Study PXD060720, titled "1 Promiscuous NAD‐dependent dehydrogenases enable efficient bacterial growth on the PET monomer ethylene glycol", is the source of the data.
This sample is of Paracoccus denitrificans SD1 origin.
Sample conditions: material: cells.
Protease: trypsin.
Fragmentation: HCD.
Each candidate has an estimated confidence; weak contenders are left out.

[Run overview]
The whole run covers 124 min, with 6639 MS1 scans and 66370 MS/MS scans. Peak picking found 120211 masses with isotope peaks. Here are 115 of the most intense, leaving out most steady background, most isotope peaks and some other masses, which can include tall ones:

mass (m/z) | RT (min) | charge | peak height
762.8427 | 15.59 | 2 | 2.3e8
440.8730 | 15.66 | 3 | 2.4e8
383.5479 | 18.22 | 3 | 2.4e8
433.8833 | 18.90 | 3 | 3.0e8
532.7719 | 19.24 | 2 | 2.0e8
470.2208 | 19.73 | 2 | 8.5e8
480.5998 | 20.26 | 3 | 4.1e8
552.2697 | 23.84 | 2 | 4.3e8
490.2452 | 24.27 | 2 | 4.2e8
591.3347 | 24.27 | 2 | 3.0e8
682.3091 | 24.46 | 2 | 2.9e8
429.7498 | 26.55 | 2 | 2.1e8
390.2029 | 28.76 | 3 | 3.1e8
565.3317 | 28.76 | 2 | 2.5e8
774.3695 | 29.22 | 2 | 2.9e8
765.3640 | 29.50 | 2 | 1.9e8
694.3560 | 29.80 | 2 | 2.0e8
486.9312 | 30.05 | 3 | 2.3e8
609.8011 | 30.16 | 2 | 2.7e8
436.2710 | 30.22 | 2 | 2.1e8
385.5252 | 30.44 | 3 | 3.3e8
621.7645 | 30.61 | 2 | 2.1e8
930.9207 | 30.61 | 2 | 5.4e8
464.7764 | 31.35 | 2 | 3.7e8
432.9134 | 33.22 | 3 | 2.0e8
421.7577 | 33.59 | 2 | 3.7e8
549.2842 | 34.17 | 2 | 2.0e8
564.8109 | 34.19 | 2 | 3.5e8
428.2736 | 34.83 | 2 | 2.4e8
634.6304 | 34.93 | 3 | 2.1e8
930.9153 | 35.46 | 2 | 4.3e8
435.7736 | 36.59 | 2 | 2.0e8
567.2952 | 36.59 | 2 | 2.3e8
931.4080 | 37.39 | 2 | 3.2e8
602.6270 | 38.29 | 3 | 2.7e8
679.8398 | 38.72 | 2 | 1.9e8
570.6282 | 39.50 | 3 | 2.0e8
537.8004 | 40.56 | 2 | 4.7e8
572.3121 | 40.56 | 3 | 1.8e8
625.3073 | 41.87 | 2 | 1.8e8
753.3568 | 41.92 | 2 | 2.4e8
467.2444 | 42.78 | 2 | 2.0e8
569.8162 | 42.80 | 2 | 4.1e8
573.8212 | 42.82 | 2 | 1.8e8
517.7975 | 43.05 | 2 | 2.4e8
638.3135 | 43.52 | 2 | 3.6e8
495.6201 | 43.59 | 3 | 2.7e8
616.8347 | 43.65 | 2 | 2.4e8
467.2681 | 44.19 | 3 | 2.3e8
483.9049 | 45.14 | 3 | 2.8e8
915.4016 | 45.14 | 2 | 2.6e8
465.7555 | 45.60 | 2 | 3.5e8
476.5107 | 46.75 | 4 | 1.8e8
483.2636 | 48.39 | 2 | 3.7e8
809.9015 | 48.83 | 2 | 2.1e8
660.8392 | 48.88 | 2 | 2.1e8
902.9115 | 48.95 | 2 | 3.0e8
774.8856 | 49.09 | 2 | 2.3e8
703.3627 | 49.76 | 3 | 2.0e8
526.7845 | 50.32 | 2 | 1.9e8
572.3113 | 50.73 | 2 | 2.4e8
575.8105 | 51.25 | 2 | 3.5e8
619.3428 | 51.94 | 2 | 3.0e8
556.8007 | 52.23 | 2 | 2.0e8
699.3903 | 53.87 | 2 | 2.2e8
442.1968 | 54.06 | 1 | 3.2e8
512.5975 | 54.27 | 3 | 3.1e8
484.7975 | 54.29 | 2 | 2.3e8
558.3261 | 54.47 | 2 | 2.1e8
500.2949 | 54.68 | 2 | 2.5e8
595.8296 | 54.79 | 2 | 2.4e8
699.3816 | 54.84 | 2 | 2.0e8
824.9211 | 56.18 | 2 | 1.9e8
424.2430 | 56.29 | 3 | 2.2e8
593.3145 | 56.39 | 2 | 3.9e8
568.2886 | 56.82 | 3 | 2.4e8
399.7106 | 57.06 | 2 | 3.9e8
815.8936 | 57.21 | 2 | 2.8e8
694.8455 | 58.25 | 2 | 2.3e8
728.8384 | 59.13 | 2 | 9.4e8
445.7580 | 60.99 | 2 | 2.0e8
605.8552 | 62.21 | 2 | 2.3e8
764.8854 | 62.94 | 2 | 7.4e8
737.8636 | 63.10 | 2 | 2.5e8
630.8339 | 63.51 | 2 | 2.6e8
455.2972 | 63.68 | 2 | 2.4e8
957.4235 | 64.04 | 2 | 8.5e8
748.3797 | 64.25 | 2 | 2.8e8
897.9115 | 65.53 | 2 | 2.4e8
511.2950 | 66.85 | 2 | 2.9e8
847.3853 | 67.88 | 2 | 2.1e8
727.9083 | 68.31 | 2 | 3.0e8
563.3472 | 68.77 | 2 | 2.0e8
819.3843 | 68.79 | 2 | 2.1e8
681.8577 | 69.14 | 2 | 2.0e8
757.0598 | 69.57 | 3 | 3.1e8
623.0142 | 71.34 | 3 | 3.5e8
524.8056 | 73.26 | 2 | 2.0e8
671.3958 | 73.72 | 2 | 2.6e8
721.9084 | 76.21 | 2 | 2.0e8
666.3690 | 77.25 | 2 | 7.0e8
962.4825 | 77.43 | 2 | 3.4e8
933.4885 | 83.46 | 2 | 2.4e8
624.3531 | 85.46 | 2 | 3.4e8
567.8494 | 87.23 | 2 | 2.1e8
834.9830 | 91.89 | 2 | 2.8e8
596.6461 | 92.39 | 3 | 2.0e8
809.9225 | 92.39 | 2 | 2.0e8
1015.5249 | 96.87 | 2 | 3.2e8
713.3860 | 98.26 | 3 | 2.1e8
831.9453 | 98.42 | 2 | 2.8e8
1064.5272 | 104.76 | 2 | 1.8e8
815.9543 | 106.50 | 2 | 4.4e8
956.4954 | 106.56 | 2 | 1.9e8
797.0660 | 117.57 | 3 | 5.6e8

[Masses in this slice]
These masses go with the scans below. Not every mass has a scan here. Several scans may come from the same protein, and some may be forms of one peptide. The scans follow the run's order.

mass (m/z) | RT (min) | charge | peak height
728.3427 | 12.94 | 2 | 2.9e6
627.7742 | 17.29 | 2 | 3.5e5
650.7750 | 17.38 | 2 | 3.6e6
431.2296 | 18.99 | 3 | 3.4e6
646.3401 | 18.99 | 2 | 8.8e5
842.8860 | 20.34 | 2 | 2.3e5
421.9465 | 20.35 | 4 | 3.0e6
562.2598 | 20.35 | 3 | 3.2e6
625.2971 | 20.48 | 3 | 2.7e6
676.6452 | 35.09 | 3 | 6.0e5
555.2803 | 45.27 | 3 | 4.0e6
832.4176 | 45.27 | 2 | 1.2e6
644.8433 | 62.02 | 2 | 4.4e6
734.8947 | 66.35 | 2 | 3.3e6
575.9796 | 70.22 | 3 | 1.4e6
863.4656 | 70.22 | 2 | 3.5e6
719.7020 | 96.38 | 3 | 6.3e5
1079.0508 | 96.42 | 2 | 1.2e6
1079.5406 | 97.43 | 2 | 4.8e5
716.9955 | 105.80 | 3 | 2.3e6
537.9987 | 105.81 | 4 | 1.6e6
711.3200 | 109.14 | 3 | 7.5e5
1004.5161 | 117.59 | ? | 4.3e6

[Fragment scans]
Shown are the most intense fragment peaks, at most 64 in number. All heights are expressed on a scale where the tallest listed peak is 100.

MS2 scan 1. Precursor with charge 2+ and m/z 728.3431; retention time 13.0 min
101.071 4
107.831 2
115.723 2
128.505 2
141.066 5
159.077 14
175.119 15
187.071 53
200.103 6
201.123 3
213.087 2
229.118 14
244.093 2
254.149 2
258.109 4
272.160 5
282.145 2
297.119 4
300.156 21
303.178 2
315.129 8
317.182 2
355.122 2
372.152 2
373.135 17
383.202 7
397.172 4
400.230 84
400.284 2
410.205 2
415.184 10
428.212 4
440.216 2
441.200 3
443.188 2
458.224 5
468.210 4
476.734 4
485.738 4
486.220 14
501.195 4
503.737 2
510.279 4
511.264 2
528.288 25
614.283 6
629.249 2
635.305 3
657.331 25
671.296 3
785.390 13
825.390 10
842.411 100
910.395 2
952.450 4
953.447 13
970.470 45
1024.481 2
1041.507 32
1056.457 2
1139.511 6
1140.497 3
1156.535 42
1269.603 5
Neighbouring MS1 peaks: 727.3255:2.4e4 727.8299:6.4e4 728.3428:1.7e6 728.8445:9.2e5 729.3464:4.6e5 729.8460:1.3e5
Ion assignments: [(842.411, "y7"), (400.230, "y3"), (187.071, "b2"), (970.470, "y8"), (1156.535, "y10"), (1041.507, "y9"), (657.331, "y5"), (528.288, "y4"), (300.156, "b3"), (175.119, "y1"), (229.118, "int. ID"), (159.077, "a2"), (486.220, "b5"), (785.390, "y6"), (953.447, "y8-NH3"), (415.184, "b4"), (825.390, "y7-NH3"), (315.129, "int. DAQ"), (383.202, "y3-NH3"), (1139.511, "y10-NH3"), (200.103, "int. AQ"), (614.283, "b6"), (272.160, "a3"), (458.224, "a5"), (101.071, "imm. Q"), (258.109, "int. QE"), (468.210, "b5-H2O"), (428.212, "int. IDAQ"), (485.738, "y8(2+)"), (397.172, "b4-H2O"), (510.279, "y4-H2O"), (476.734, "y8-H2O(2+)"), (671.296, "b7"), (201.123, "int. ID-CO"), (511.264, "y4-NH3"), (910.395, "b9-H2O"), (372.152, "int. DAQG"), (1024.481, "y9-NH3"), (282.145, "b3-H2O"), (303.178, "y2"), (1056.457, "b10"), (443.188, "int. QGQE")]
Best candidate: GEIDAQGQEQPQR [99%]

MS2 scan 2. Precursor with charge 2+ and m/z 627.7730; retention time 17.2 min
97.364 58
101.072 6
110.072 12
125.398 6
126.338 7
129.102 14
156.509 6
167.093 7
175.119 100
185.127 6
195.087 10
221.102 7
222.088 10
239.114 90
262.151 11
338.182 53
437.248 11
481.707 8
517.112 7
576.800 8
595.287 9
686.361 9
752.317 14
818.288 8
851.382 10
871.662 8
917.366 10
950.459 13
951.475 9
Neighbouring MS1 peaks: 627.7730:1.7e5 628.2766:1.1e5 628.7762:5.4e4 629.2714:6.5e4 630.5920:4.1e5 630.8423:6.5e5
Ion assignments: nothing assigned
Best candidate: unassigned

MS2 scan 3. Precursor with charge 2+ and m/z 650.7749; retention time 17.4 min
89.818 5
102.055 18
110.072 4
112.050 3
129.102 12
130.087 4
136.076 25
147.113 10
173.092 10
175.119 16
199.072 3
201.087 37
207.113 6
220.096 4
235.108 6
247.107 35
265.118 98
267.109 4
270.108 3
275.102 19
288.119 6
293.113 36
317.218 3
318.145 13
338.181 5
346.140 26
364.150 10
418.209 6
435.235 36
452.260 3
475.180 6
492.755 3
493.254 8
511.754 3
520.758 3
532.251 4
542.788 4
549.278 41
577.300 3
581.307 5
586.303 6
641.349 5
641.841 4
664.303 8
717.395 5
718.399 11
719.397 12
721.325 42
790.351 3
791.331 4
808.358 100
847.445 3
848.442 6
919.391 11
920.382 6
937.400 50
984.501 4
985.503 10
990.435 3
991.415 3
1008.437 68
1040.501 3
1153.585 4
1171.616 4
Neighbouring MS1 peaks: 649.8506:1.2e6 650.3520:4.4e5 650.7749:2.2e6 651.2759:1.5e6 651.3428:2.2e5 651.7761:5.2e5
Ion assignments: [(808.358, "y7"), (265.118, "a2"), (1008.437, "y9"), (937.400, "y8"), (721.325, "y6"), (549.278, "y4"), (201.087, "int. AE"), (435.235, "y3"), (293.113, "b2"), (346.140, "b3-H2O"), (136.076, "imm. Y"), (275.102, "b2-H2O"), (102.055, "a1"), (175.119, "y1"), (919.391, "y8-H2O"), (173.092, "int. AE-CO"), (364.150, "b3"), (664.303, "y5"), (288.119, "int. AES"), (418.209, "y3-NH3"), (920.382, "y8-NH3"), (207.113, "int. YA-CO"), (235.108, "int. YA"), (475.180, "b4-H2O"), (338.181, "y2"), (791.331, "y7-NH3"), (532.251, "y4-NH3"), (991.415, "y9-NH3"), (790.351, "y7-H2O"), (990.435, "y9-H2O"), (270.108, "int. AES-H2O")]
Best candidate: EYAESGDNPYR [99%]
Another precursor seems to contribute: KSVHEPMATGLK/2 at m/z 649.35, with y1 147.113, y3 317.218, b4 452.260, b5 581.307, y7 717.395

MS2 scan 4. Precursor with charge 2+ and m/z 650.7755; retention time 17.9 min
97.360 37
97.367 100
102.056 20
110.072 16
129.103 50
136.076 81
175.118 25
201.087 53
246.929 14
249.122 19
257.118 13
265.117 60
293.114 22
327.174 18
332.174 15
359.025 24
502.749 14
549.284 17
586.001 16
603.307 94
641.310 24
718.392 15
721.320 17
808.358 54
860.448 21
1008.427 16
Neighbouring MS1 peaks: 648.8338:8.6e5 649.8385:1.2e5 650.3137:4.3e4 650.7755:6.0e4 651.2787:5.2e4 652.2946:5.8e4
The same precursor as scan 3 and at about the same time. Recurring here: scan 3's b2, y1, y4, y6, y7 and y9.
Ion assignments: [(136.076, "imm. Y"), (265.117, "a2"), (808.358, "y7"), (175.118, "y1"), (293.114, "b2"), (102.056, "a1"), (721.320, "y6"), (549.284, "y4"), (1008.427, "y9")]
Best candidate: EYAESGDNPYR [99%]

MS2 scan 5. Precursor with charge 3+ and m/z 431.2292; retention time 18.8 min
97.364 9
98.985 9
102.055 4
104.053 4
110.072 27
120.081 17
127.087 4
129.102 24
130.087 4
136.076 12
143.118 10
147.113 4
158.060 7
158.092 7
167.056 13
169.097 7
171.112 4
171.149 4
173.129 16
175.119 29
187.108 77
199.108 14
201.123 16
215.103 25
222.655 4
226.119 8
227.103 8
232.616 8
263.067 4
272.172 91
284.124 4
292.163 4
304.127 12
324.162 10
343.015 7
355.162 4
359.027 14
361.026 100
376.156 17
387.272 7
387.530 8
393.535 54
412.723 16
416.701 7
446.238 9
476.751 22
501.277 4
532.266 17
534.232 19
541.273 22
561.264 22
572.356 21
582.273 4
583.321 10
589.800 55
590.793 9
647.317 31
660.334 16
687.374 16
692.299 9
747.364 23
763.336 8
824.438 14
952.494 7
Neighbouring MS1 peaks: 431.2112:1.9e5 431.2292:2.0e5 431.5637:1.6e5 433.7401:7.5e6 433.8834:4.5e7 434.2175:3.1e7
Ion assignments: [(589.800, "y11(2+)"), (393.535, "y11(3+)"), (175.119, "y1"), (110.072, "imm. H"), (541.273, "y10(2+)"), (476.751, "y9(2+)"), (572.356, "y5"), (532.266, "y10-H2O(2+)"), (687.374, "y6"), (412.723, "y7(2+)"), (824.438, "y7"), (387.272, "y3"), (952.494, "y9"), (158.092, "y1-NH3"), (284.124, "int. PEG"), (102.055, "imm. E"), (355.162, "int. PEGA")]
Best candidate: IPEGAHDGQVIR [99%]

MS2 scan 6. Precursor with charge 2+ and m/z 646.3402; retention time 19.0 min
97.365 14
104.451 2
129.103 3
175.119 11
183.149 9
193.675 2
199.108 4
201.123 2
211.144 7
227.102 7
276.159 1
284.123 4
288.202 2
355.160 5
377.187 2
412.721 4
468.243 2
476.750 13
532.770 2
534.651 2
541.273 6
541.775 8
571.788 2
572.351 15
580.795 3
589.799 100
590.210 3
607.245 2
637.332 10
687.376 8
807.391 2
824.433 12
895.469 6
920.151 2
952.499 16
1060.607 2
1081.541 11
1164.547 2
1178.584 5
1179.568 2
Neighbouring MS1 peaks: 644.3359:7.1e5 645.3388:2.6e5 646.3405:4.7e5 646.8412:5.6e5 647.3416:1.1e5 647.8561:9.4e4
Same neutral mass as scan 5, at another charge and at about the same time. Recurring here: that scan's y5, y6, y7, y7(2+), y9, y9(2+), y10(2+) and y11(2+).
Ion assignments: [(589.799, "y11(2+)"), (952.499, "y9"), (572.351, "y5"), (476.750, "y9(2+)"), (824.433, "y7"), (175.119, "y1"), (1081.541, "y10"), (637.332, "precursor-H2O(2+)"), (183.149, "a2"), (687.376, "y6"), (541.775, "y10(2+) 13C"), (227.102, "int. PE"), (211.144, "b2"), (541.273, "y10(2+)"), (895.469, "y8"), (1178.584, "y11"), (355.160, "int. PEGA"), (412.721, "y7(2+)"), (199.108, "int. PE-CO"), (284.123, "int. PEG"), (580.795, "y11-H2O(2+)"), (607.245, "int. PEGAHD"), (468.243, "b5"), (288.202, "y2")]
Best candidate: IPEGAHDGQVIR [99%]

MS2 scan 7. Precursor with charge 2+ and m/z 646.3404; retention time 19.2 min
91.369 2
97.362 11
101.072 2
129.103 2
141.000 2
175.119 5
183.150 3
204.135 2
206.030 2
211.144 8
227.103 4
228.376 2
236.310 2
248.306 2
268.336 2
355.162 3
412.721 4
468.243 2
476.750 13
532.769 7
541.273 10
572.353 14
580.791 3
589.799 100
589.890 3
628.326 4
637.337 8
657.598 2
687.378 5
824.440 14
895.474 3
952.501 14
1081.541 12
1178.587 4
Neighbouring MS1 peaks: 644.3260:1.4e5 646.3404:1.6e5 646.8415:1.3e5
The same precursor as scan 6 and at about the same time. The peaks in common include that scan's y7(2+), y8, y9, y9(2+), y10, y10(2+), y11 and y11(2+).
Ion assignments: [(589.799, "y11(2+)"), (824.440, "y7"), (572.353, "y5"), (952.501, "y9"), (476.750, "y9(2+)"), (1081.541, "y10"), (541.273, "y10(2+)"), (637.337, "precursor-H2O(2+)"), (211.144, "b2"), (175.119, "y1"), (687.378, "y6"), (1178.587, "y11"), (227.103, "int. PE"), (412.721, "y7(2+)"), (895.474, "y8"), (183.150, "a2"), (355.162, "int. PEGA"), (580.791, "y11-H2O(2+)"), (468.243, "b5"), (101.072, "imm. Q")]
Best candidate: IPEGAHDGQVIR [99%]

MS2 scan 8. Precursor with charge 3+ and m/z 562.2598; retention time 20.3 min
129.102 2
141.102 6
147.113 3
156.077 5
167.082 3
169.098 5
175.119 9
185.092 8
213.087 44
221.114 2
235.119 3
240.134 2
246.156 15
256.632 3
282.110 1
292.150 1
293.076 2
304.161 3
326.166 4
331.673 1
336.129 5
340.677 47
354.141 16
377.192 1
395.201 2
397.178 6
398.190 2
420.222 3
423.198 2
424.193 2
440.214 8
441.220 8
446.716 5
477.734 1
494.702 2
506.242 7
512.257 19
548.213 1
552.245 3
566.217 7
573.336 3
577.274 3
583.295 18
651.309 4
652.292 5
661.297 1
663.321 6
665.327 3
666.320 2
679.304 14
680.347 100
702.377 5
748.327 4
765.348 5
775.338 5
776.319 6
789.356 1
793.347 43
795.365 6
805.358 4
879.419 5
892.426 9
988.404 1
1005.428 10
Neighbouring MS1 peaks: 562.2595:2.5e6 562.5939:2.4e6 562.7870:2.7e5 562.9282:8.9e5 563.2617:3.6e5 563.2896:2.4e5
Ion assignments: [(680.347, "y6"), (340.677, "y6(2+)"), (213.087, "int. PD"), (793.347, "b7"), (512.257, "y4"), (583.295, "y5"), (354.141, "b3"), (679.304, "b6"), (1005.428, "b9"), (175.119, "y1"), (892.426, "y8"), (441.220, "y3"), (440.214, "int. PDLN"), (185.092, "int. PD-CO"), (566.217, "b5"), (776.319, "b7-NH3"), (141.102, "int. PA-CO"), (397.178, "b7(2+)"), (663.321, "y6-NH3"), (446.716, "y8(2+)"), (652.292, "int. PDLNPD"), (765.348, "a7"), (169.098, "int. PA"), (775.338, "b7-H2O"), (336.129, "b3-H2O"), (651.309, "a6"), (256.632, "y4(2+)"), (304.161, "y2"), (235.119, "int. HP"), (666.320, "y12(2+)"), (221.114, "y3(2+)"), (398.190, "y7(2+)"), (424.193, "y3-NH3"), (240.134, "int. PAA"), (494.702, "b9-NH3(2+)"), (548.213, "b5-H2O"), (292.150, "y5(2+)"), (988.404, "b9-NH3"), (331.673, "y6-H2O(2+)"), (661.297, "b6-H2O"), (377.192, "int. PAAH")]
Best candidate: TDHPDLNPDPAAHER [99%]

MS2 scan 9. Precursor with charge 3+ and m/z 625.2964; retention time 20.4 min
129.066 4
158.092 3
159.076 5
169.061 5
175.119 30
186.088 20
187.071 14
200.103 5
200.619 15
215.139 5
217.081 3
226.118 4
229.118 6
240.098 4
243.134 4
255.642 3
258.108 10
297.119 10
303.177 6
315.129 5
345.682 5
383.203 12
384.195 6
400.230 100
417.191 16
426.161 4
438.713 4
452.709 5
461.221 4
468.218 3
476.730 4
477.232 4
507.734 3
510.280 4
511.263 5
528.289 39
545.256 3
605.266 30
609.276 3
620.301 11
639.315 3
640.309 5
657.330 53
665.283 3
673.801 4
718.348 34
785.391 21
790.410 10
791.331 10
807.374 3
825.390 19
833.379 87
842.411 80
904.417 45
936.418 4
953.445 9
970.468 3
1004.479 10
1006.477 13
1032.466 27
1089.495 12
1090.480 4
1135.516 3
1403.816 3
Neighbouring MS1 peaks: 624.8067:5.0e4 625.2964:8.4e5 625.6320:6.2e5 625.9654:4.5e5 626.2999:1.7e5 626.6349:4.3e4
Relative to scan 1, the neutral mass is about 418.20 Da heavier. Recurring here: scan 1's y1, y2, y3, y4, y5, y6, y7 and y8. Shifted by that mass: that scan's b2 to 605.266 (b5 here), b3 to 718.348 (b6 here), b4 to 833.379 (b7 here), b5 to 904.417 (b8 here), b6 to 1032.466 (b9 here).
Ion assignments: [(400.230, "y3"), (833.379, "b7"), (842.411, "y7"), (657.330, "y5"), (904.417, "b8"), (528.289, "y4"), (718.348, "b6"), (175.119, "y1"), (605.266, "b5"), (1032.466, "b9"), (785.391, "y6"), (186.088, "int. QG"), (825.390, "y7-NH3"), (417.191, "b7(2+)"), (200.619, "y3(2+)"), (187.071, "int. GE"), (1089.495, "b10"), (383.203, "y3-NH3"), (258.108, "int. QE"), (1004.479, "a9"), (953.445, "y8-NH3"), (384.195, "y6-H2O(2+)"), (303.177, "y2"), (229.118, "int. ID"), (315.129, "int. DAQ"), (452.709, "b8(2+)"), (215.139, "int. EI-CO"), (511.263, "y4-NH3"), (159.076, "int. GE-CO"), (169.061, "int. GE-H2O"), (200.103, "int. AQ"), (640.309, "y5-NH3"), (243.134, "int. EI"), (510.280, "y4-H2O"), (226.118, "int. QP"), (477.232, "y8-H2O(2+) 13C"), (476.730, "y8-H2O(2+)"), (240.098, "int. QE-H2O"), (673.801, "b12(2+)"), (507.734, "b9-H2O(2+)"), (545.256, "b10(2+)"), (970.468, "y8"), (609.276, "b11(2+)"), (665.283, "b12-NH3(2+)"), (639.315, "y5-H2O"), (158.092, "y1-NH3")]
Best candidate: FDRGEIDAQGQEQPQR [99%]

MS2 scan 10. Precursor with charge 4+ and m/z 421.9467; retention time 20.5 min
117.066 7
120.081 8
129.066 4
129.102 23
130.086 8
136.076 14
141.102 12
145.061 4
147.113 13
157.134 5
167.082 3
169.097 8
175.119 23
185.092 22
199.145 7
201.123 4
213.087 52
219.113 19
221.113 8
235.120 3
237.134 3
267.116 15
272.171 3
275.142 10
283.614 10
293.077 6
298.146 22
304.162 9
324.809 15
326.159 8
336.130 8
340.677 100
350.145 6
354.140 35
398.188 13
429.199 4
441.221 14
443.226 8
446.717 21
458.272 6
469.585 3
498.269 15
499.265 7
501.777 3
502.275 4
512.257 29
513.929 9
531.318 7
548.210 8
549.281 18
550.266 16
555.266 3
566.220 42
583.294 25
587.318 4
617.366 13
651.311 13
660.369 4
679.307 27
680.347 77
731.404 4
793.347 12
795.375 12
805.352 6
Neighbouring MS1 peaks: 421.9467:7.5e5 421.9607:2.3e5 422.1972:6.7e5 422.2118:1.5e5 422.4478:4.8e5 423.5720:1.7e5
Same neutral mass as scan 8, at another charge and at about the same time. Shared peaks include scan 8's y3, y3(2+), y4, y5, y6, y6(2+), y7(2+) and y8(2+).
Ion assignments: [(340.677, "y6(2+)"), (680.347, "y6"), (213.087, "int. PD"), (566.220, "b5"), (354.140, "b3"), (512.257, "y4"), (679.307, "b6"), (583.294, "y5"), (175.119, "y1"), (185.092, "int. PD-CO"), (298.146, "y8(3+)"), (446.717, "y8(2+)"), (441.221, "y3"), (651.311, "a6"), (398.188, "y7(2+)"), (793.347, "b7"), (141.102, "int. PA-CO"), (795.375, "y7"), (283.614, "b5(2+)"), (304.162, "y2"), (221.113, "y3(2+)"), (548.210, "b5-H2O"), (336.130, "b3-H2O"), (169.097, "int. PA"), (350.145, "int. DHP"), (235.120, "int. HP")]
Best candidate: TDHPDLNPDPAAHER [99%]

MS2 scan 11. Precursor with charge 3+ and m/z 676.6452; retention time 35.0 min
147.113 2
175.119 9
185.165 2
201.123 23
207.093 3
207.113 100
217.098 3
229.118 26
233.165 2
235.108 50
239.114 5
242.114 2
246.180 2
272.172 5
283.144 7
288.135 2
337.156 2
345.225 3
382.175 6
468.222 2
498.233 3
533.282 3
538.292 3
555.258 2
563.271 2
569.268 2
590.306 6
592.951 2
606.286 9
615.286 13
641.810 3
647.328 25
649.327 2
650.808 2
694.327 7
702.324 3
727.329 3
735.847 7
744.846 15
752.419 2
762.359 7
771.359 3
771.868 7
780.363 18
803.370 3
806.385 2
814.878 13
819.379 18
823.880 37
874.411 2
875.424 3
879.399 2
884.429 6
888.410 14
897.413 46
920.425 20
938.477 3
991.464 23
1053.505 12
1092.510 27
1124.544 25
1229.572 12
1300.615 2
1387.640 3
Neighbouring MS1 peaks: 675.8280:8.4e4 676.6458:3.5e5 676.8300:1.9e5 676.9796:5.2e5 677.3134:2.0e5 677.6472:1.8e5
Ion assignments: nothing assigned
Best candidate: no peptide assigned

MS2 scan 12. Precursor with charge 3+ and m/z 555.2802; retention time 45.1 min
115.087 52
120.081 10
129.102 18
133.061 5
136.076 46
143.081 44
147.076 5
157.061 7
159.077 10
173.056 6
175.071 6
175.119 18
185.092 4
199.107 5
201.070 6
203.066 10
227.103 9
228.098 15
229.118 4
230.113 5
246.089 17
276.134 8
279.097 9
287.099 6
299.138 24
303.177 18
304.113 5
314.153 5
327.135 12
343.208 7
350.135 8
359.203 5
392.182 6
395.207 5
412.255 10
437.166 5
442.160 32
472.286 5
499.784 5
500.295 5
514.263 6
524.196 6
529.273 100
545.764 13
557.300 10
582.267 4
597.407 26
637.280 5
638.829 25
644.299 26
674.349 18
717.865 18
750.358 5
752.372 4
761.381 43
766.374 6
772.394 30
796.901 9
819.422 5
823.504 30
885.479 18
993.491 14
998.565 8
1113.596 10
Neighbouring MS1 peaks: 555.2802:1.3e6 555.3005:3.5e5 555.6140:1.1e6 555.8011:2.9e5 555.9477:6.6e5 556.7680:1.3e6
Ion assignments: [(529.273, "y4"), (115.087, "a2"), (136.076, "imm. Y"), (143.081, "b2"), (761.381, "y13(2+)"), (772.394, "y6"), (644.299, "y5"), (638.829, "y10(2+)"), (299.138, "b4-H2O"), (717.865, "y12(2+)"), (303.177, "y2"), (885.479, "y7"), (175.119, "y1"), (674.349, "y11(2+)"), (557.300, "y9(2+)"), (159.077, "int. AS"), (1113.596, "y9"), (227.103, "int. PE"), (796.901, "y14(2+)"), (279.097, "int. YD"), (350.135, "int. AYD"), (998.565, "y8"), (157.061, "int. SS-H2O"), (175.071, "int. SS"), (392.182, "int. YDL"), (499.784, "y8(2+)"), (230.113, "b3"), (199.107, "int. PE-CO"), (147.076, "int. SS-CO"), (437.166, "int. SAYD"), (752.372, "y13-H2O(2+)"), (229.118, "int. DL")]
Best candidate: AASSAYDLLKDPEQR [99%]

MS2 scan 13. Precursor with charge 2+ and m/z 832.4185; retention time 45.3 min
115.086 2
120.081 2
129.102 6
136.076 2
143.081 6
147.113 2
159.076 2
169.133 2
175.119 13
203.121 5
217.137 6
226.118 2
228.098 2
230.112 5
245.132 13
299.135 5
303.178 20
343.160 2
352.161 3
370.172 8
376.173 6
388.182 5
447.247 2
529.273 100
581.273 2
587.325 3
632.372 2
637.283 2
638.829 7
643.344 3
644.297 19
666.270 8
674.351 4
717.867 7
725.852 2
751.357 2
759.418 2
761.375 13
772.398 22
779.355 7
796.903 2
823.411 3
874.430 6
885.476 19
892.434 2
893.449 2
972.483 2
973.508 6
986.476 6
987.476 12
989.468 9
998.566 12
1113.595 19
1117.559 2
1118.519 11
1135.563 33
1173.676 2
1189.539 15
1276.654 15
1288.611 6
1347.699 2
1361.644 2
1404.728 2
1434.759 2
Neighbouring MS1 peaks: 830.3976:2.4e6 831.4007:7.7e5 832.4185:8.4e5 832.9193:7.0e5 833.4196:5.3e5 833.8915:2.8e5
Same neutral mass as scan 12, in a different charge state and at about the same time. Recurring here: that scan's y7, y8, y9, y10(2+), y11(2+), y12(2+), y13(2+) and y14(2+).
Ion assignments: [(529.273, "y4"), (1135.563, "b11"), (772.398, "y6"), (303.178, "y2"), (885.476, "y7"), (644.297, "y5"), (1113.595, "y9"), (1276.654, "y10"), (175.119, "y1"), (761.375, "y13(2+)"), (998.566, "y8"), (1118.519, "b11-NH3"), (370.172, "b5-H2O"), (666.270, "b7"), (779.355, "b8"), (638.829, "y10(2+)"), (717.867, "y12(2+)"), (143.081, "b2"), (874.430, "b9-H2O"), (299.135, "b4-H2O"), (388.182, "b5"), (230.112, "b3"), (674.351, "y11(2+)"), (823.411, "precursor-H2O(2+)"), (796.903, "y14(2+)"), (1347.699, "y11"), (1361.644, "b13"), (136.076, "imm. Y"), (115.086, "a2"), (751.357, "a8"), (892.434, "b9"), (159.076, "int. AS"), (1117.559, "b11-H2O")]
Best candidate: AASSAYDLLKDPEQR [99%]

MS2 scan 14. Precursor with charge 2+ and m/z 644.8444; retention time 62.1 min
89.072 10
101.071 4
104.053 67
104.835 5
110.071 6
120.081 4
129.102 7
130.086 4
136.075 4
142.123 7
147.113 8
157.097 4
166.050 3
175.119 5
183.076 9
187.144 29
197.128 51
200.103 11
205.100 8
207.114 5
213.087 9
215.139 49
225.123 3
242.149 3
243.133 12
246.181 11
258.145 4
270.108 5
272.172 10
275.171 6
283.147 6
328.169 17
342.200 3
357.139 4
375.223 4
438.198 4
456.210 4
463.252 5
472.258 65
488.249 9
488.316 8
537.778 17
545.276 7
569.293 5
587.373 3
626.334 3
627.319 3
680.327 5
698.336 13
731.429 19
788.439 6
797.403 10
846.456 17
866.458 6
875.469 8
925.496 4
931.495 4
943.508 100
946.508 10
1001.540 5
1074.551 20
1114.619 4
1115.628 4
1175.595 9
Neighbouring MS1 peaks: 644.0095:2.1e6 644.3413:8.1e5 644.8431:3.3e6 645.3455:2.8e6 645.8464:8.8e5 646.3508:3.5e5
Ion assignments: [(943.508, "y9"), (104.053, "imm. M"), (472.258, "y9(2+)"), (197.128, "b2-H2O"), (215.139, "b2"), (187.144, "a2"), (1074.551, "y10"), (731.429, "y7"), (846.456, "y8"), (537.778, "y10(2+)"), (328.169, "b3-H2O"), (243.133, "int. LE"), (246.181, "y2"), (1175.595, "y11"), (213.087, "int. PD"), (147.113, "y1"), (129.102, "y1-H2O"), (569.293, "int. PDGSVL"), (270.108, "int. PDG"), (463.252, "y9-H2O(2+)"), (456.210, "int. PDGSV"), (357.139, "int. PDGS"), (375.223, "y3"), (925.496, "y9-H2O"), (130.086, "y1-NH3"), (225.123, "int. LE-H2O"), (342.200, "int. VLE"), (587.373, "y5")]
Best candidate: ITMPDGSVLEVK [99%]

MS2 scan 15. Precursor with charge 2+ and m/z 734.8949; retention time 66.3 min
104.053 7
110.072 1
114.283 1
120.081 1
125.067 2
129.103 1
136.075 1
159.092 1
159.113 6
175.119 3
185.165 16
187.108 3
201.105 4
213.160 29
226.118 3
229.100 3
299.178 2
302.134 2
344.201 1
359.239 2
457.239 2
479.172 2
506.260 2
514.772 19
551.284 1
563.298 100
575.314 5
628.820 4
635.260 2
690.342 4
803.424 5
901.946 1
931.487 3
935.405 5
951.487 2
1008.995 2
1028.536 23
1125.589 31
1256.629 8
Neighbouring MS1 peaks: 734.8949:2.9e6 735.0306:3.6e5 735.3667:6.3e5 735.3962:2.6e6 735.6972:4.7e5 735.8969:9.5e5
Ion assignments: [(563.298, "y10(2+)"), (1125.589, "y10"), (213.160, "b2"), (1028.536, "y9"), (514.772, "y9(2+)"), (185.165, "a2"), (1256.629, "y11"), (104.053, "imm. M"), (803.424, "y7"), (575.314, "y5"), (690.342, "y6"), (201.105, "int. MP-CO"), (628.820, "y11(2+)"), (226.118, "int. PQ"), (931.487, "y8"), (175.119, "y1"), (229.100, "int. MP"), (506.260, "y9-NH3(2+)"), (457.239, "y8-H2O(2+)"), (359.239, "y3"), (551.284, "int. PPQID"), (344.201, "b3")]
Best candidate: IVMPPQIDSELAR [99%]

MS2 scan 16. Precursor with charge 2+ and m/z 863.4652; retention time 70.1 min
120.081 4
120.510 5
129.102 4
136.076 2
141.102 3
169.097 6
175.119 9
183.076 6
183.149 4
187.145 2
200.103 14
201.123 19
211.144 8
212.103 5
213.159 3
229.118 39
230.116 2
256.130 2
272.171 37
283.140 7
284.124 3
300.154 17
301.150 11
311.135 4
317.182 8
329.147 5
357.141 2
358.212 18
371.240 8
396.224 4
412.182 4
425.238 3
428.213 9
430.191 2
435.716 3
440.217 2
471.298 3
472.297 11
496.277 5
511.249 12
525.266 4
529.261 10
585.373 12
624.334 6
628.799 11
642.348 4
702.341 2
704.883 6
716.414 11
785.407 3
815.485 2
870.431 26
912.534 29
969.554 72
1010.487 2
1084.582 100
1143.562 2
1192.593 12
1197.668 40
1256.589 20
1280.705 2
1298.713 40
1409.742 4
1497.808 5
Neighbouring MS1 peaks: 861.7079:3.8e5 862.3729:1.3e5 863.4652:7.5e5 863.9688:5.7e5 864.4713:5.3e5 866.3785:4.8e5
Ion assignments: [(1084.582, "y10"), (969.554, "y9"), (1197.668, "y11"), (1298.713, "y12"), (229.118, "b2"), (272.171, "y2"), (912.534, "y8"), (201.123, "a2"), (300.154, "b3"), (200.103, "int. AQ"), (585.373, "y5"), (511.249, "b5-H2O"), (716.414, "y6"), (301.150, "int. AQT"), (529.261, "b5"), (428.213, "b4"), (175.119, "y1"), (371.240, "y3"), (283.140, "int. AQT-H2O"), (704.883, "y13-H2O(2+)"), (624.334, "b6-H2O"), (1497.808, "y14"), (329.147, "int. EAQ"), (311.135, "int. EAQ-H2O"), (1409.742, "y13-NH3"), (642.348, "b6"), (430.191, "int. EAQT"), (1280.705, "y12-H2O"), (815.485, "y7")]
Best candidate: VEAQTIDGPVMLTVPR [99%]

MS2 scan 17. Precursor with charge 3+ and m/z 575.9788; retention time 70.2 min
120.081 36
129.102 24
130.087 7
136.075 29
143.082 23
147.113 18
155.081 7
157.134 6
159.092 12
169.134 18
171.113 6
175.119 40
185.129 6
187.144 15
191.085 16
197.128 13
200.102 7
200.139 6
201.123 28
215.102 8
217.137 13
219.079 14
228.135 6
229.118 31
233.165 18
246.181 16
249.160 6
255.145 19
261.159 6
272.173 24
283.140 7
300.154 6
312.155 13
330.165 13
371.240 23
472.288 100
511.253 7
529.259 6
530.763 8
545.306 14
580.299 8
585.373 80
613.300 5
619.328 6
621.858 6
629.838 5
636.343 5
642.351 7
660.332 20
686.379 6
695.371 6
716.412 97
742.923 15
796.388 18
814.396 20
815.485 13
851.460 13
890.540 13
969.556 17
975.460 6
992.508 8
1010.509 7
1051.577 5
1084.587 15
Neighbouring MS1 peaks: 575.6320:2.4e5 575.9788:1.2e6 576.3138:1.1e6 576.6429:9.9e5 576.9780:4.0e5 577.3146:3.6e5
The same neutral mass as scan 16, in a different charge state and at about the same time. The peaks in common include scan 16's y1, y2, y3, y5, y6, y7, y9 and y10.
Ion assignments: [(472.288, "y4"), (716.412, "y6"), (585.373, "y5"), (175.119, "y1"), (229.118, "b2"), (201.123, "a2"), (272.173, "y2"), (371.240, "y3"), (814.396, "b8"), (255.145, "y2-NH3"), (796.388, "b8-H2O"), (169.134, "int. PV-CO"), (969.556, "y9"), (1084.587, "y10"), (312.155, "int. TID-H2O"), (330.165, "int. TID"), (197.128, "int. PV"), (815.485, "y7"), (992.508, "b10-H2O"), (1010.509, "b10"), (155.081, "int. GP"), (200.102, "int. AQ"), (511.253, "b5-H2O"), (642.351, "b6"), (529.259, "b5"), (228.135, "y4-NH3(2+)"), (300.154, "b3")]
Best candidate: VEAQTIDGPVMLTVPR [99%]

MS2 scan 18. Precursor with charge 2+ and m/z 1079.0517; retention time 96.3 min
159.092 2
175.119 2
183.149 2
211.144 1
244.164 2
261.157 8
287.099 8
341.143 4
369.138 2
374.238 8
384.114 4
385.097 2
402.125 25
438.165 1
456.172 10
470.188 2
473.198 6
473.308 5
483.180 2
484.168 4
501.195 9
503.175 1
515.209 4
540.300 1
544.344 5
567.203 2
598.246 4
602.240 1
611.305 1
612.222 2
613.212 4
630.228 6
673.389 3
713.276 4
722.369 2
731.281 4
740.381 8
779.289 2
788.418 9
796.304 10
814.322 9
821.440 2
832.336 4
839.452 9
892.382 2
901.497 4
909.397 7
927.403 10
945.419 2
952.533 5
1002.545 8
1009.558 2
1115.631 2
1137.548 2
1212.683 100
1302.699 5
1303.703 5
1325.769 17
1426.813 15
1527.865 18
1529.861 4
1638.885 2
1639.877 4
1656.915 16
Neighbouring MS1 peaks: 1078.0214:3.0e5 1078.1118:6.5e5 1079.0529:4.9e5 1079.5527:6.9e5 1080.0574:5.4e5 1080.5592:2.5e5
Ion assignments: [(1212.683, "y12"), (402.125, "b4"), (1527.865, "y15"), (1325.769, "y13"), (1656.915, "y16"), (1426.813, "y14"), (927.403, "b9-H2O"), (788.418, "y8"), (501.195, "b5"), (814.322, "b8-H2O"), (1002.545, "y10"), (261.157, "y3"), (374.238, "y4"), (287.099, "b3"), (473.198, "a5"), (544.344, "y6"), (473.308, "y5"), (484.168, "b5-NH3"), (713.276, "b7-H2O"), (731.281, "b7"), (901.497, "y9"), (832.336, "b8"), (1639.877, "y16-NH3"), (613.212, "b6-NH3"), (384.114, "b4-H2O"), (673.389, "y7"), (483.180, "b5-H2O"), (1115.631, "y11"), (612.222, "b6-H2O"), (945.419, "b9"), (1638.885, "y16-H2O"), (385.097, "b4-NH3"), (1137.548, "b11-H2O"), (183.149, "int. LP-CO"), (211.144, "int. LP"), (540.300, "int. PITID")]
Best candidate: DGNDVETTLPITIDEAVLGGK [99%]

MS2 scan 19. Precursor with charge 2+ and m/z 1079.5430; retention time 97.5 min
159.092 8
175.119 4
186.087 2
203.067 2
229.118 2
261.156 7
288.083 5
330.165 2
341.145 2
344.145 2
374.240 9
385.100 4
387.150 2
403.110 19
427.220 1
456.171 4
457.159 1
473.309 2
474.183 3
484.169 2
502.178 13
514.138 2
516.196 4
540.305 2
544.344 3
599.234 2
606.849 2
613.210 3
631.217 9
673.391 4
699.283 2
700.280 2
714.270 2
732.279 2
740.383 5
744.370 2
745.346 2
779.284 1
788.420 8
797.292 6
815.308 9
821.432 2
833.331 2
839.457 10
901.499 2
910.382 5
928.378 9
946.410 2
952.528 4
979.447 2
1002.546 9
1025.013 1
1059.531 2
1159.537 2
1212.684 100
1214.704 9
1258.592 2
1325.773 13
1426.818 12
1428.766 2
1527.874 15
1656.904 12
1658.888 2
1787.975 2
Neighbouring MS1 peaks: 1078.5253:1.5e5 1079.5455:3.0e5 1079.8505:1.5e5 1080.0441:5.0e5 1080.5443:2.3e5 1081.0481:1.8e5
Relative to scan 18, this peptide measures about 0.98 Da heavier. Recurring here: scan 18's y8, y9, y10, y12, y13, y14, y15 and y16. Shifted by that mass: that scan's b3 to 288.083, b4 to 403.110, b5 to 502.178, b7 to 732.279, b8 to 833.331.
Ion assignments: [(1212.684, "y12"), (403.110, "b4"), (1527.874, "y15"), (1325.773, "y13"), (502.178, "b5"), (1426.818, "y14"), (1656.904, "y16"), (631.217, "b6"), (1002.546, "y10"), (815.308, "b8-H2O"), (928.378, "b9-H2O"), (374.240, "y4"), (788.420, "y8"), (261.156, "y3"), (288.083, "b3"), (385.100, "b4-H2O"), (673.391, "y7"), (613.210, "b6-H2O"), (544.344, "y6"), (474.183, "a5"), (484.169, "b5-H2O"), (344.145, "int. DVE"), (229.118, "int. VE"), (606.849, "y12(2+)"), (714.270, "b7-H2O"), (833.331, "b8"), (473.309, "y5"), (901.499, "y9"), (540.305, "int. PITID"), (387.150, "int. GN[+0.9840]DV"), (946.410, "b9"), (732.279, "b7"), (330.165, "int. VET")]
Best candidate: DGN[+0.9840]DVETTLPITIDEAVLGGK [95%]

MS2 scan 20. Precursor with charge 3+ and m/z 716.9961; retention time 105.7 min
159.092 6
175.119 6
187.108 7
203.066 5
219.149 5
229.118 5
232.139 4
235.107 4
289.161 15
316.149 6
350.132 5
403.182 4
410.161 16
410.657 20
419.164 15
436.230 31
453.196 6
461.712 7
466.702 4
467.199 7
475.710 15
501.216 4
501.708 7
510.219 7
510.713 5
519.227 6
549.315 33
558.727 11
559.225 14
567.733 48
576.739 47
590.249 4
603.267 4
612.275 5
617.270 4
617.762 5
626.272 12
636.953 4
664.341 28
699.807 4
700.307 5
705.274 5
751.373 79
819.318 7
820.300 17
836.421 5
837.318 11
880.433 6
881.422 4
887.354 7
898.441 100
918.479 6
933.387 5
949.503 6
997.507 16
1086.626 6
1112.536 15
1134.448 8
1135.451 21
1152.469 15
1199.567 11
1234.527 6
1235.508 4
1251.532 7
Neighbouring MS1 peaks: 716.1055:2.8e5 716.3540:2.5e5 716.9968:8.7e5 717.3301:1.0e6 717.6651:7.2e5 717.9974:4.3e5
Ion assignments: [(898.441, "y8"), (751.373, "y7"), (567.733, "b10-H2O(2+)"), (576.739, "b10(2+)"), (549.315, "y5"), (436.230, "y4"), (664.341, "y6"), (1135.451, "b10-NH3"), (410.657, "b7-NH3(2+)"), (820.300, "b7-NH3"), (997.507, "y9"), (410.161, "b7-H2O(2+)"), (289.161, "y3"), (1112.536, "y10"), (1152.469, "b10"), (419.164, "b7(2+)"), (475.710, "b8(2+)"), (626.272, "b11(2+)"), (1199.567, "y11"), (837.318, "b7"), (1134.448, "b10-H2O"), (467.199, "b8-NH3(2+)"), (510.219, "b9-H2O(2+)"), (819.318, "b7-H2O"), (1251.532, "b11"), (519.227, "b9(2+)"), (880.433, "y8-H2O"), (316.149, "int. DLS"), (175.119, "y1"), (933.387, "b8-NH3"), (350.132, "int. FSD"), (700.307, "b12(2+) 13C"), (203.066, "int. SD"), (510.713, "b9-NH3(2+)"), (617.762, "b11-NH3(2+)"), (229.118, "int. DL"), (705.274, "b6-NH3"), (699.807, "b12(2+)"), (881.422, "y8-NH3"), (466.702, "b8-H2O(2+)"), (235.107, "int. FS"), (232.139, "y2"), (403.182, "b3"), (617.270, "b11-H2O(2+)"), (590.249, "b5-NH3")]
Best candidate: QHHGFDDLSDVFSDLFGGR [99%]

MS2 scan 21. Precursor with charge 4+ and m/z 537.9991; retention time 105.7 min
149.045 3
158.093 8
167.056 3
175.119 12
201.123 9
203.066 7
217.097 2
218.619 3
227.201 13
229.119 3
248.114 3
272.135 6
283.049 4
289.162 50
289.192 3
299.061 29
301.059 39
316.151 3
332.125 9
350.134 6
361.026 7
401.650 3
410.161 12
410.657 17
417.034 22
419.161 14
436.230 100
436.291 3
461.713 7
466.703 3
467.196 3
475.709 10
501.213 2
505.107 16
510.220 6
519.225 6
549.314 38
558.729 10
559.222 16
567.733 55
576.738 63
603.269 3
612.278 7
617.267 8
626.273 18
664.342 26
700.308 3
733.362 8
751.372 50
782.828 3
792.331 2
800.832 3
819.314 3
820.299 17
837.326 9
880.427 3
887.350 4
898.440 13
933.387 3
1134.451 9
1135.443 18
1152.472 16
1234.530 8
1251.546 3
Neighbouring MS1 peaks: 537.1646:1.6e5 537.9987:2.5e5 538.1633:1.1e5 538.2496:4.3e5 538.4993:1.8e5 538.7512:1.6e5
Same neutral mass as scan 20, in a different charge state and at about the same time. Shared peaks include scan 20's b11(2+), y1, y3, y4, y5, y6, y7 and y8.
Ion assignments: [(436.230, "y4"), (576.738, "b10(2+)"), (567.733, "b10-H2O(2+)"), (289.162, "y3"), (751.372, "y7"), (549.314, "y5"), (664.342, "y6"), (626.273, "b11(2+)"), (1135.443, "b10-NH3"), (410.657, "b7-NH3(2+)"), (820.299, "b7-NH3"), (1152.472, "b10"), (898.440, "y8"), (175.119, "y1"), (410.161, "b7-H2O(2+)"), (475.709, "b8(2+)"), (332.125, "int. FSD-H2O"), (1134.451, "b10-H2O"), (837.326, "b7"), (201.123, "int. LS"), (617.267, "b11-H2O(2+)"), (158.093, "y1-NH3"), (733.362, "y7-H2O"), (203.066, "int. SD"), (510.220, "b9-H2O(2+)"), (272.135, "y3-NH3"), (350.134, "int. FSD"), (519.225, "b9(2+)"), (316.151, "int. DLS"), (218.619, "y4(2+)"), (467.196, "b8-NH3(2+)"), (1251.546, "b11"), (819.314, "b7-H2O"), (800.832, "b14(2+)"), (880.427, "y8-H2O"), (933.387, "b8-NH3"), (466.703, "b8-H2O(2+)"), (248.114, "b2-H2O"), (229.119, "int. DL")]
Best candidate: QHHGFDDLSDVFSDLFGGR [99%]

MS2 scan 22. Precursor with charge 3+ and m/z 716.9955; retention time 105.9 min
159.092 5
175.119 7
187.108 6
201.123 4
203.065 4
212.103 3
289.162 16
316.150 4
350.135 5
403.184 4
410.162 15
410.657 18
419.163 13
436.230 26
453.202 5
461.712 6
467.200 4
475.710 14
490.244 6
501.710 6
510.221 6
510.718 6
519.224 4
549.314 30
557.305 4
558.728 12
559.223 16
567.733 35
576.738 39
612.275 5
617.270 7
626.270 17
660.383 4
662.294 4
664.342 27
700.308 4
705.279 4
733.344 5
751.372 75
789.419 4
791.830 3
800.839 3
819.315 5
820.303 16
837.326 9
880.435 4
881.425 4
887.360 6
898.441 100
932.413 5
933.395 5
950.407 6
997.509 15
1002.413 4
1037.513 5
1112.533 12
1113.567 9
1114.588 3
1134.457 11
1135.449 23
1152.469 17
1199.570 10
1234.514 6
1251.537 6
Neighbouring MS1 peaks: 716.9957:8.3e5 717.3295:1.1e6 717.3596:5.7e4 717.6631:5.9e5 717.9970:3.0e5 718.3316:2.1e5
Same precursor as scan 20 and at about the same time. Recurring here: scan 20's y4, y5, y6, y7, y8, y9, y10 and y11.
Ion assignments: [(898.441, "y8"), (751.372, "y7"), (576.738, "b10(2+)"), (567.733, "b10-H2O(2+)"), (549.314, "y5"), (664.342, "y6"), (436.230, "y4"), (1135.449, "b10-NH3"), (410.657, "b7-NH3(2+)"), (1152.469, "b10"), (626.270, "b11(2+)"), (820.303, "b7-NH3"), (289.162, "y3"), (410.162, "b7-H2O(2+)"), (997.509, "y9"), (475.710, "b8(2+)"), (419.163, "b7(2+)"), (1112.533, "y10"), (1134.457, "b10-H2O"), (1199.570, "y11"), (837.326, "b7"), (175.119, "y1"), (617.270, "b11-H2O(2+)"), (510.718, "b9-H2O(2+) 13C"), (1251.537, "b11"), (950.407, "b8"), (1234.514, "b11-NH3"), (510.221, "b9-H2O(2+)"), (819.315, "b7-H2O"), (350.135, "int. FSD"), (316.150, "int. DLS"), (467.200, "b8-NH3(2+)"), (519.224, "b9(2+)"), (201.123, "int. LS"), (705.279, "b6-NH3"), (203.065, "int. SD"), (880.435, "y8-H2O"), (403.184, "b3"), (791.830, "b14-H2O(2+)"), (800.839, "b14(2+)")]
Best candidate: QHHGFDDLSDVFSDLFGGR [99%]

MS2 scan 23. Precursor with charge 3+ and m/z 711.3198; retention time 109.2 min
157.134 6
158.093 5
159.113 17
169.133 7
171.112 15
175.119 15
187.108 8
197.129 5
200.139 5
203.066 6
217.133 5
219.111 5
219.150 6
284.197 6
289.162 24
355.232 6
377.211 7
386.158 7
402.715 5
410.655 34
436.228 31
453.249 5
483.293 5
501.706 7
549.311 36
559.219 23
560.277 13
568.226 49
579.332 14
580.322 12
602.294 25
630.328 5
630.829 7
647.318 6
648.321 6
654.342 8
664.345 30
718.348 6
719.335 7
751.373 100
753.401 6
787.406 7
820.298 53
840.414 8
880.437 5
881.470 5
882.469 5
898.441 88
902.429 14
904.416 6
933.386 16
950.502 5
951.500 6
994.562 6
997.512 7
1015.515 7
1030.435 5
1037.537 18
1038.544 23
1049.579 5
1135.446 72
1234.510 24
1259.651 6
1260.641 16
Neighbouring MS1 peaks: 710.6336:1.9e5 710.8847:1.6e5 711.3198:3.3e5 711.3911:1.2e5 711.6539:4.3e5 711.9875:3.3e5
Relative to scan 22, the neutral mass is about 17.03 Da lighter. Shared peaks include scan 22's y1, y3, y4, y5, y6, y7, y8 and y9. Shifted by that mass, divided by the ion's charge: scan 22's b3 to 386.158, b7 to 820.298, b7(2+) to 410.655, b8 to 933.386, b10 to 1135.446.
Ion assignments: [(751.373, "y7"), (898.441, "y8"), (1135.446, "b10"), (820.298, "b7"), (568.226, "b10(2+)"), (549.311, "y5"), (410.655, "b7(2+)"), (436.228, "y4"), (664.345, "y6"), (1234.510, "b11"), (289.162, "y3"), (559.219, "b10-H2O(2+)"), (933.386, "b8"), (175.119, "y1"), (501.706, "b9-H2O(2+)"), (997.512, "y9"), (386.158, "b3"), (648.321, "y12-NH3(2+)"), (203.066, "int. SD"), (647.318, "y6-NH3"), (158.093, "y1-NH3"), (880.437, "y8-H2O")]
Best candidate: [-17.0265]-QHHGFDDLSDVFSDLFGGR [99%]

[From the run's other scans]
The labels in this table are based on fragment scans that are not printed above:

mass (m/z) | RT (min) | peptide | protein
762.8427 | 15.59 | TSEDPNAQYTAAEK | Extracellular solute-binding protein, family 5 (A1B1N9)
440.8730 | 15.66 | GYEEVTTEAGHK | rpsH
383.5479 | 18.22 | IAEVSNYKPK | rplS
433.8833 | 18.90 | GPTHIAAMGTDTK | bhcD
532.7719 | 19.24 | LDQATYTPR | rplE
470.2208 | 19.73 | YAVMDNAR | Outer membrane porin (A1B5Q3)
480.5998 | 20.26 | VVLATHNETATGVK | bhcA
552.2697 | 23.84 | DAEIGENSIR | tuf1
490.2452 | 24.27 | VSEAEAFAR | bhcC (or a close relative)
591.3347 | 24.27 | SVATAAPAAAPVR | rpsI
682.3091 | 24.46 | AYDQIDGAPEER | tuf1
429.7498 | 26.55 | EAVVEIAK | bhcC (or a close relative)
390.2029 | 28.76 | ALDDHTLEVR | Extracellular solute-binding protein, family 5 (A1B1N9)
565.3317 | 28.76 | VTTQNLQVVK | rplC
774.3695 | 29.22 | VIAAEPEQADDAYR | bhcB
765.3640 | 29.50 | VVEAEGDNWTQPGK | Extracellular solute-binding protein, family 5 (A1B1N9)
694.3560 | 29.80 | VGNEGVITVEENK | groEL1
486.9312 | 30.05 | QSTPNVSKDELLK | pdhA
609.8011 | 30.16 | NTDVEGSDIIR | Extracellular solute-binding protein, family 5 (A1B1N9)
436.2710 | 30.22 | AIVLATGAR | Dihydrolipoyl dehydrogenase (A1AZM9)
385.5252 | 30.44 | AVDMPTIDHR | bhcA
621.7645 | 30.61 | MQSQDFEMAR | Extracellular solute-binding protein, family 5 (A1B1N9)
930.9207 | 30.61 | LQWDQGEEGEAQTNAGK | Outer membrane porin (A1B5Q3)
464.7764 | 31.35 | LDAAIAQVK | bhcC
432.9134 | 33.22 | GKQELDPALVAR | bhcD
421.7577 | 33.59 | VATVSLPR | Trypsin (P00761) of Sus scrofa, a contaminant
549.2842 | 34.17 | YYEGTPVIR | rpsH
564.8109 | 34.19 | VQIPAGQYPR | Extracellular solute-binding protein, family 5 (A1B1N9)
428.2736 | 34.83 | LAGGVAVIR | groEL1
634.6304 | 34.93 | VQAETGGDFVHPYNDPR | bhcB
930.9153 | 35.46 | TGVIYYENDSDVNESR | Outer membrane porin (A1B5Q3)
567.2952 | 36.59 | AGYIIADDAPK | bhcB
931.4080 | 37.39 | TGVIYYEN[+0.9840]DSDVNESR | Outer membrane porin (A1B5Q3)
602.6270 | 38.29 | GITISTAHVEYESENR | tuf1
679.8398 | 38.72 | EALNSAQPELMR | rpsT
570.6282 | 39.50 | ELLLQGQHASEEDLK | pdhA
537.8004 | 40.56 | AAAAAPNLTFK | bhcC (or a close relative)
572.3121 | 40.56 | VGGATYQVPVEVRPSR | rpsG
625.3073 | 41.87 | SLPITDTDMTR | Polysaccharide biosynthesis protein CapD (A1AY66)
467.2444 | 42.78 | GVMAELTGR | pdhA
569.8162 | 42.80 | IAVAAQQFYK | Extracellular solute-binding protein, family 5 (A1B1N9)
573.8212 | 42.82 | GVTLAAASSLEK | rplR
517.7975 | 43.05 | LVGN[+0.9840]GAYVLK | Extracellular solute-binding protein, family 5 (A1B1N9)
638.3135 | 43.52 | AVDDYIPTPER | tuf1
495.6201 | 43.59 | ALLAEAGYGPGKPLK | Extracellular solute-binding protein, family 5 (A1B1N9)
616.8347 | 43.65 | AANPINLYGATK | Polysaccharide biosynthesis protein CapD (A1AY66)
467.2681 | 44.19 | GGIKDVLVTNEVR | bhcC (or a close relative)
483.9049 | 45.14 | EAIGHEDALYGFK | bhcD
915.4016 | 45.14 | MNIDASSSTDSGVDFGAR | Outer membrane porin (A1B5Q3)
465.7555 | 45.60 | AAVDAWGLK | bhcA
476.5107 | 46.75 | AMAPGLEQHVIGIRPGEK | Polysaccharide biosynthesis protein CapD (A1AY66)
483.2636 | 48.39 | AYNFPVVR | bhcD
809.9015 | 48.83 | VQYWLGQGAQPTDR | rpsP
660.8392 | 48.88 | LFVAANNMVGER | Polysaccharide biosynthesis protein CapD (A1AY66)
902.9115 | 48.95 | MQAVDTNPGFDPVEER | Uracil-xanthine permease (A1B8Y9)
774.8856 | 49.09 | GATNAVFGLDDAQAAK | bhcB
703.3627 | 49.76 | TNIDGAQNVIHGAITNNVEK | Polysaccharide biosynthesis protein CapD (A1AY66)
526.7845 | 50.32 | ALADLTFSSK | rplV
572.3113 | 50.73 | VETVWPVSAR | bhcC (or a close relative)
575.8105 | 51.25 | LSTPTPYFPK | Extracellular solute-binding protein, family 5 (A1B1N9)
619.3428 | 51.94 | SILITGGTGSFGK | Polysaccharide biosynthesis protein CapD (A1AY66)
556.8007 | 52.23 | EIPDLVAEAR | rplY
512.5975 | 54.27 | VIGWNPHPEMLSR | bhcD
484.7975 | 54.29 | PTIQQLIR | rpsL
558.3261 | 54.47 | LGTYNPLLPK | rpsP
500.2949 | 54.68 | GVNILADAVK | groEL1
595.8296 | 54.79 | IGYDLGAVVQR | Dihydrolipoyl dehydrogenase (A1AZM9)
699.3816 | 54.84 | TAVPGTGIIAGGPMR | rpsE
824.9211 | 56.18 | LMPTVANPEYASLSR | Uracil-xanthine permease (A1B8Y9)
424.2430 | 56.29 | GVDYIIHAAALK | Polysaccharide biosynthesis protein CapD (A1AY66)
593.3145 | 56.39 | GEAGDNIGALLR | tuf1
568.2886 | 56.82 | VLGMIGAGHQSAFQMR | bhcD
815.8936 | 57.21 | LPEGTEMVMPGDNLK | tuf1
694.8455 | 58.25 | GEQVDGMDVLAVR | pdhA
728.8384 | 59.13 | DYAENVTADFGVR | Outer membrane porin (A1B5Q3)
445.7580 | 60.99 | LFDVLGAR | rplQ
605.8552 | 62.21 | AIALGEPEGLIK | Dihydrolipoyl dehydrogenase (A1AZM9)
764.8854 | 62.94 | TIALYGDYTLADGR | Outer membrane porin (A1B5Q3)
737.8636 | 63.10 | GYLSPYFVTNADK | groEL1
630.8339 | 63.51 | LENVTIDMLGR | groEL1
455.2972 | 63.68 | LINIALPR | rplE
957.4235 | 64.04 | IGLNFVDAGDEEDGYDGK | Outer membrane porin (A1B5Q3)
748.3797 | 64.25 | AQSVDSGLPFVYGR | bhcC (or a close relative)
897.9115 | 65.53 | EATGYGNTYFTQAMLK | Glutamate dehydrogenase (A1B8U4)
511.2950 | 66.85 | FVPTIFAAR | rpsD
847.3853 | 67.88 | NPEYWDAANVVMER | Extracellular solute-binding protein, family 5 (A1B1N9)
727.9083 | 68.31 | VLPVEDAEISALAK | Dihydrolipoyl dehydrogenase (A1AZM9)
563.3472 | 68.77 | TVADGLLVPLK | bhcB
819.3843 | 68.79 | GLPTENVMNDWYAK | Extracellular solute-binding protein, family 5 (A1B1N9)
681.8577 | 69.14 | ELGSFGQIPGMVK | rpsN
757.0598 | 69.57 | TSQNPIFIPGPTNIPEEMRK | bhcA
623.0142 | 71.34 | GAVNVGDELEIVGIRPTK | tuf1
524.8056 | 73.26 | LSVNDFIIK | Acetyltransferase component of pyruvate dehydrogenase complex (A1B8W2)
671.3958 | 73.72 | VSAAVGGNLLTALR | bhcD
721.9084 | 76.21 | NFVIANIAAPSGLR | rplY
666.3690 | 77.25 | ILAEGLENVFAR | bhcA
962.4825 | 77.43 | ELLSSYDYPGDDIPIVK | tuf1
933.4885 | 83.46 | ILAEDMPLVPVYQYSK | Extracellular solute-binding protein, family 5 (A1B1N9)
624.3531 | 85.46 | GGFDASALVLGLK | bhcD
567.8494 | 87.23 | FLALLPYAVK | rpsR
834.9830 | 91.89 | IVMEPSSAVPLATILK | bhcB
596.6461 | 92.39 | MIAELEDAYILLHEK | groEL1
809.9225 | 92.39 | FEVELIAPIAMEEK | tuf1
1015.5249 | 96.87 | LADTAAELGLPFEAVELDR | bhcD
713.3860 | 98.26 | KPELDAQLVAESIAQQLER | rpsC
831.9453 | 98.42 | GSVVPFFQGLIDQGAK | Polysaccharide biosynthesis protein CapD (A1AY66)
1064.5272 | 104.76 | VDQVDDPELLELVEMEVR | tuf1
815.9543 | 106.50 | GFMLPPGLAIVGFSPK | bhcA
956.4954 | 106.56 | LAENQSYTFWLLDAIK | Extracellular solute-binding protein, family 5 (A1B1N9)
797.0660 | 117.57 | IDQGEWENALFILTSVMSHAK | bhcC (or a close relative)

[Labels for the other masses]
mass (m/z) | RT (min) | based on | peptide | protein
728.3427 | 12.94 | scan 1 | GEIDAQGQEQPQR | Chaperone DnaJ domain protein (A1AZC5)
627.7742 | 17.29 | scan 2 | unassigned | -
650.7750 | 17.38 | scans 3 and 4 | EYAESGDNPYR | Chaperone DnaJ domain protein (A1AZC5)
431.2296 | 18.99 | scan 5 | IPEGAHDGQVIR | Chaperone DnaJ domain protein (A1AZC5)
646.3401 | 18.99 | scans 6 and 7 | IPEGAHDGQVIR | Chaperone DnaJ domain protein (A1AZC5)
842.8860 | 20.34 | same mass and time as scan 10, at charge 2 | TDHPDLNPDPAAHER | Chaperone DnaJ domain protein (A1AZC5)
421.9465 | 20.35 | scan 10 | TDHPDLNPDPAAHER | Chaperone DnaJ domain protein (A1AZC5)
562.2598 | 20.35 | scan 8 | TDHPDLNPDPAAHER | Chaperone DnaJ domain protein (A1AZC5)
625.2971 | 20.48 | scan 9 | FDRGEIDAQGQEQPQR | Chaperone DnaJ domain protein (A1AZC5)
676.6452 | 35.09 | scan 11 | unassigned | -
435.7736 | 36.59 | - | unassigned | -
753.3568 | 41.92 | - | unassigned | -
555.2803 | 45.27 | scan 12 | AASSAYDLLKDPEQR | Chaperone DnaJ domain protein (A1AZC5)
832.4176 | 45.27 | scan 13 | AASSAYDLLKDPEQR | Chaperone DnaJ domain protein (A1AZC5)
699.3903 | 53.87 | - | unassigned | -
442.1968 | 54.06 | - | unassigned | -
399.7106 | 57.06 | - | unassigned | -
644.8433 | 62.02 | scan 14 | ITMPDGSVLEVK | Chaperone DnaJ domain protein (A1AZC5)
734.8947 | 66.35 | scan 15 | IVMPPQIDSELAR | Chaperone DnaJ domain protein (A1AZC5)
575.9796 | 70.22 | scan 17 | VEAQTIDGPVMLTVPR | Chaperone DnaJ domain protein (A1AZC5)
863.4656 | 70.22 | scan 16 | VEAQTIDGPVMLTVPR | Chaperone DnaJ domain protein (A1AZC5)
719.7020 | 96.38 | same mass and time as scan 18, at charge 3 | DGNDVETTLPITIDEAVLGGK | Chaperone DnaJ domain protein (A1AZC5)
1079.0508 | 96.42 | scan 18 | DGNDVETTLPITIDEAVLGGK | Chaperone DnaJ domain protein (A1AZC5)
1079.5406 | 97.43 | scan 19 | DGN[+0.9840]DVETTLPITIDEAVLGGK | Chaperone DnaJ domain protein (A1AZC5)
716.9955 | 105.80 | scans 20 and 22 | QHHGFDDLSDVFSDLFGGR | Chaperone DnaJ domain protein (A1AZC5)
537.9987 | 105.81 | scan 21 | QHHGFDDLSDVFSDLFGGR | Chaperone DnaJ domain protein (A1AZC5)
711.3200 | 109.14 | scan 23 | [-17.0265]-QHHGFDDLSDVFSDLFGGR | Chaperone DnaJ domain protein (A1AZC5)
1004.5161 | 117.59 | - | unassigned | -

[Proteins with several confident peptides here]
- Scans 1, 3, 4, 5, 6, 7, 8, 9, 10, 12, 13, 14, 15, 16, 17, 18, 19, 20, 21, 22 and 23: 11 peptides of Chaperone DnaJ domain protein (Pden_0507, A1AZC5). These scans cover residues 30-44, 47-61, 64-79, 84-113, 153-176, 208-244 and 275-287 of its 304 residues.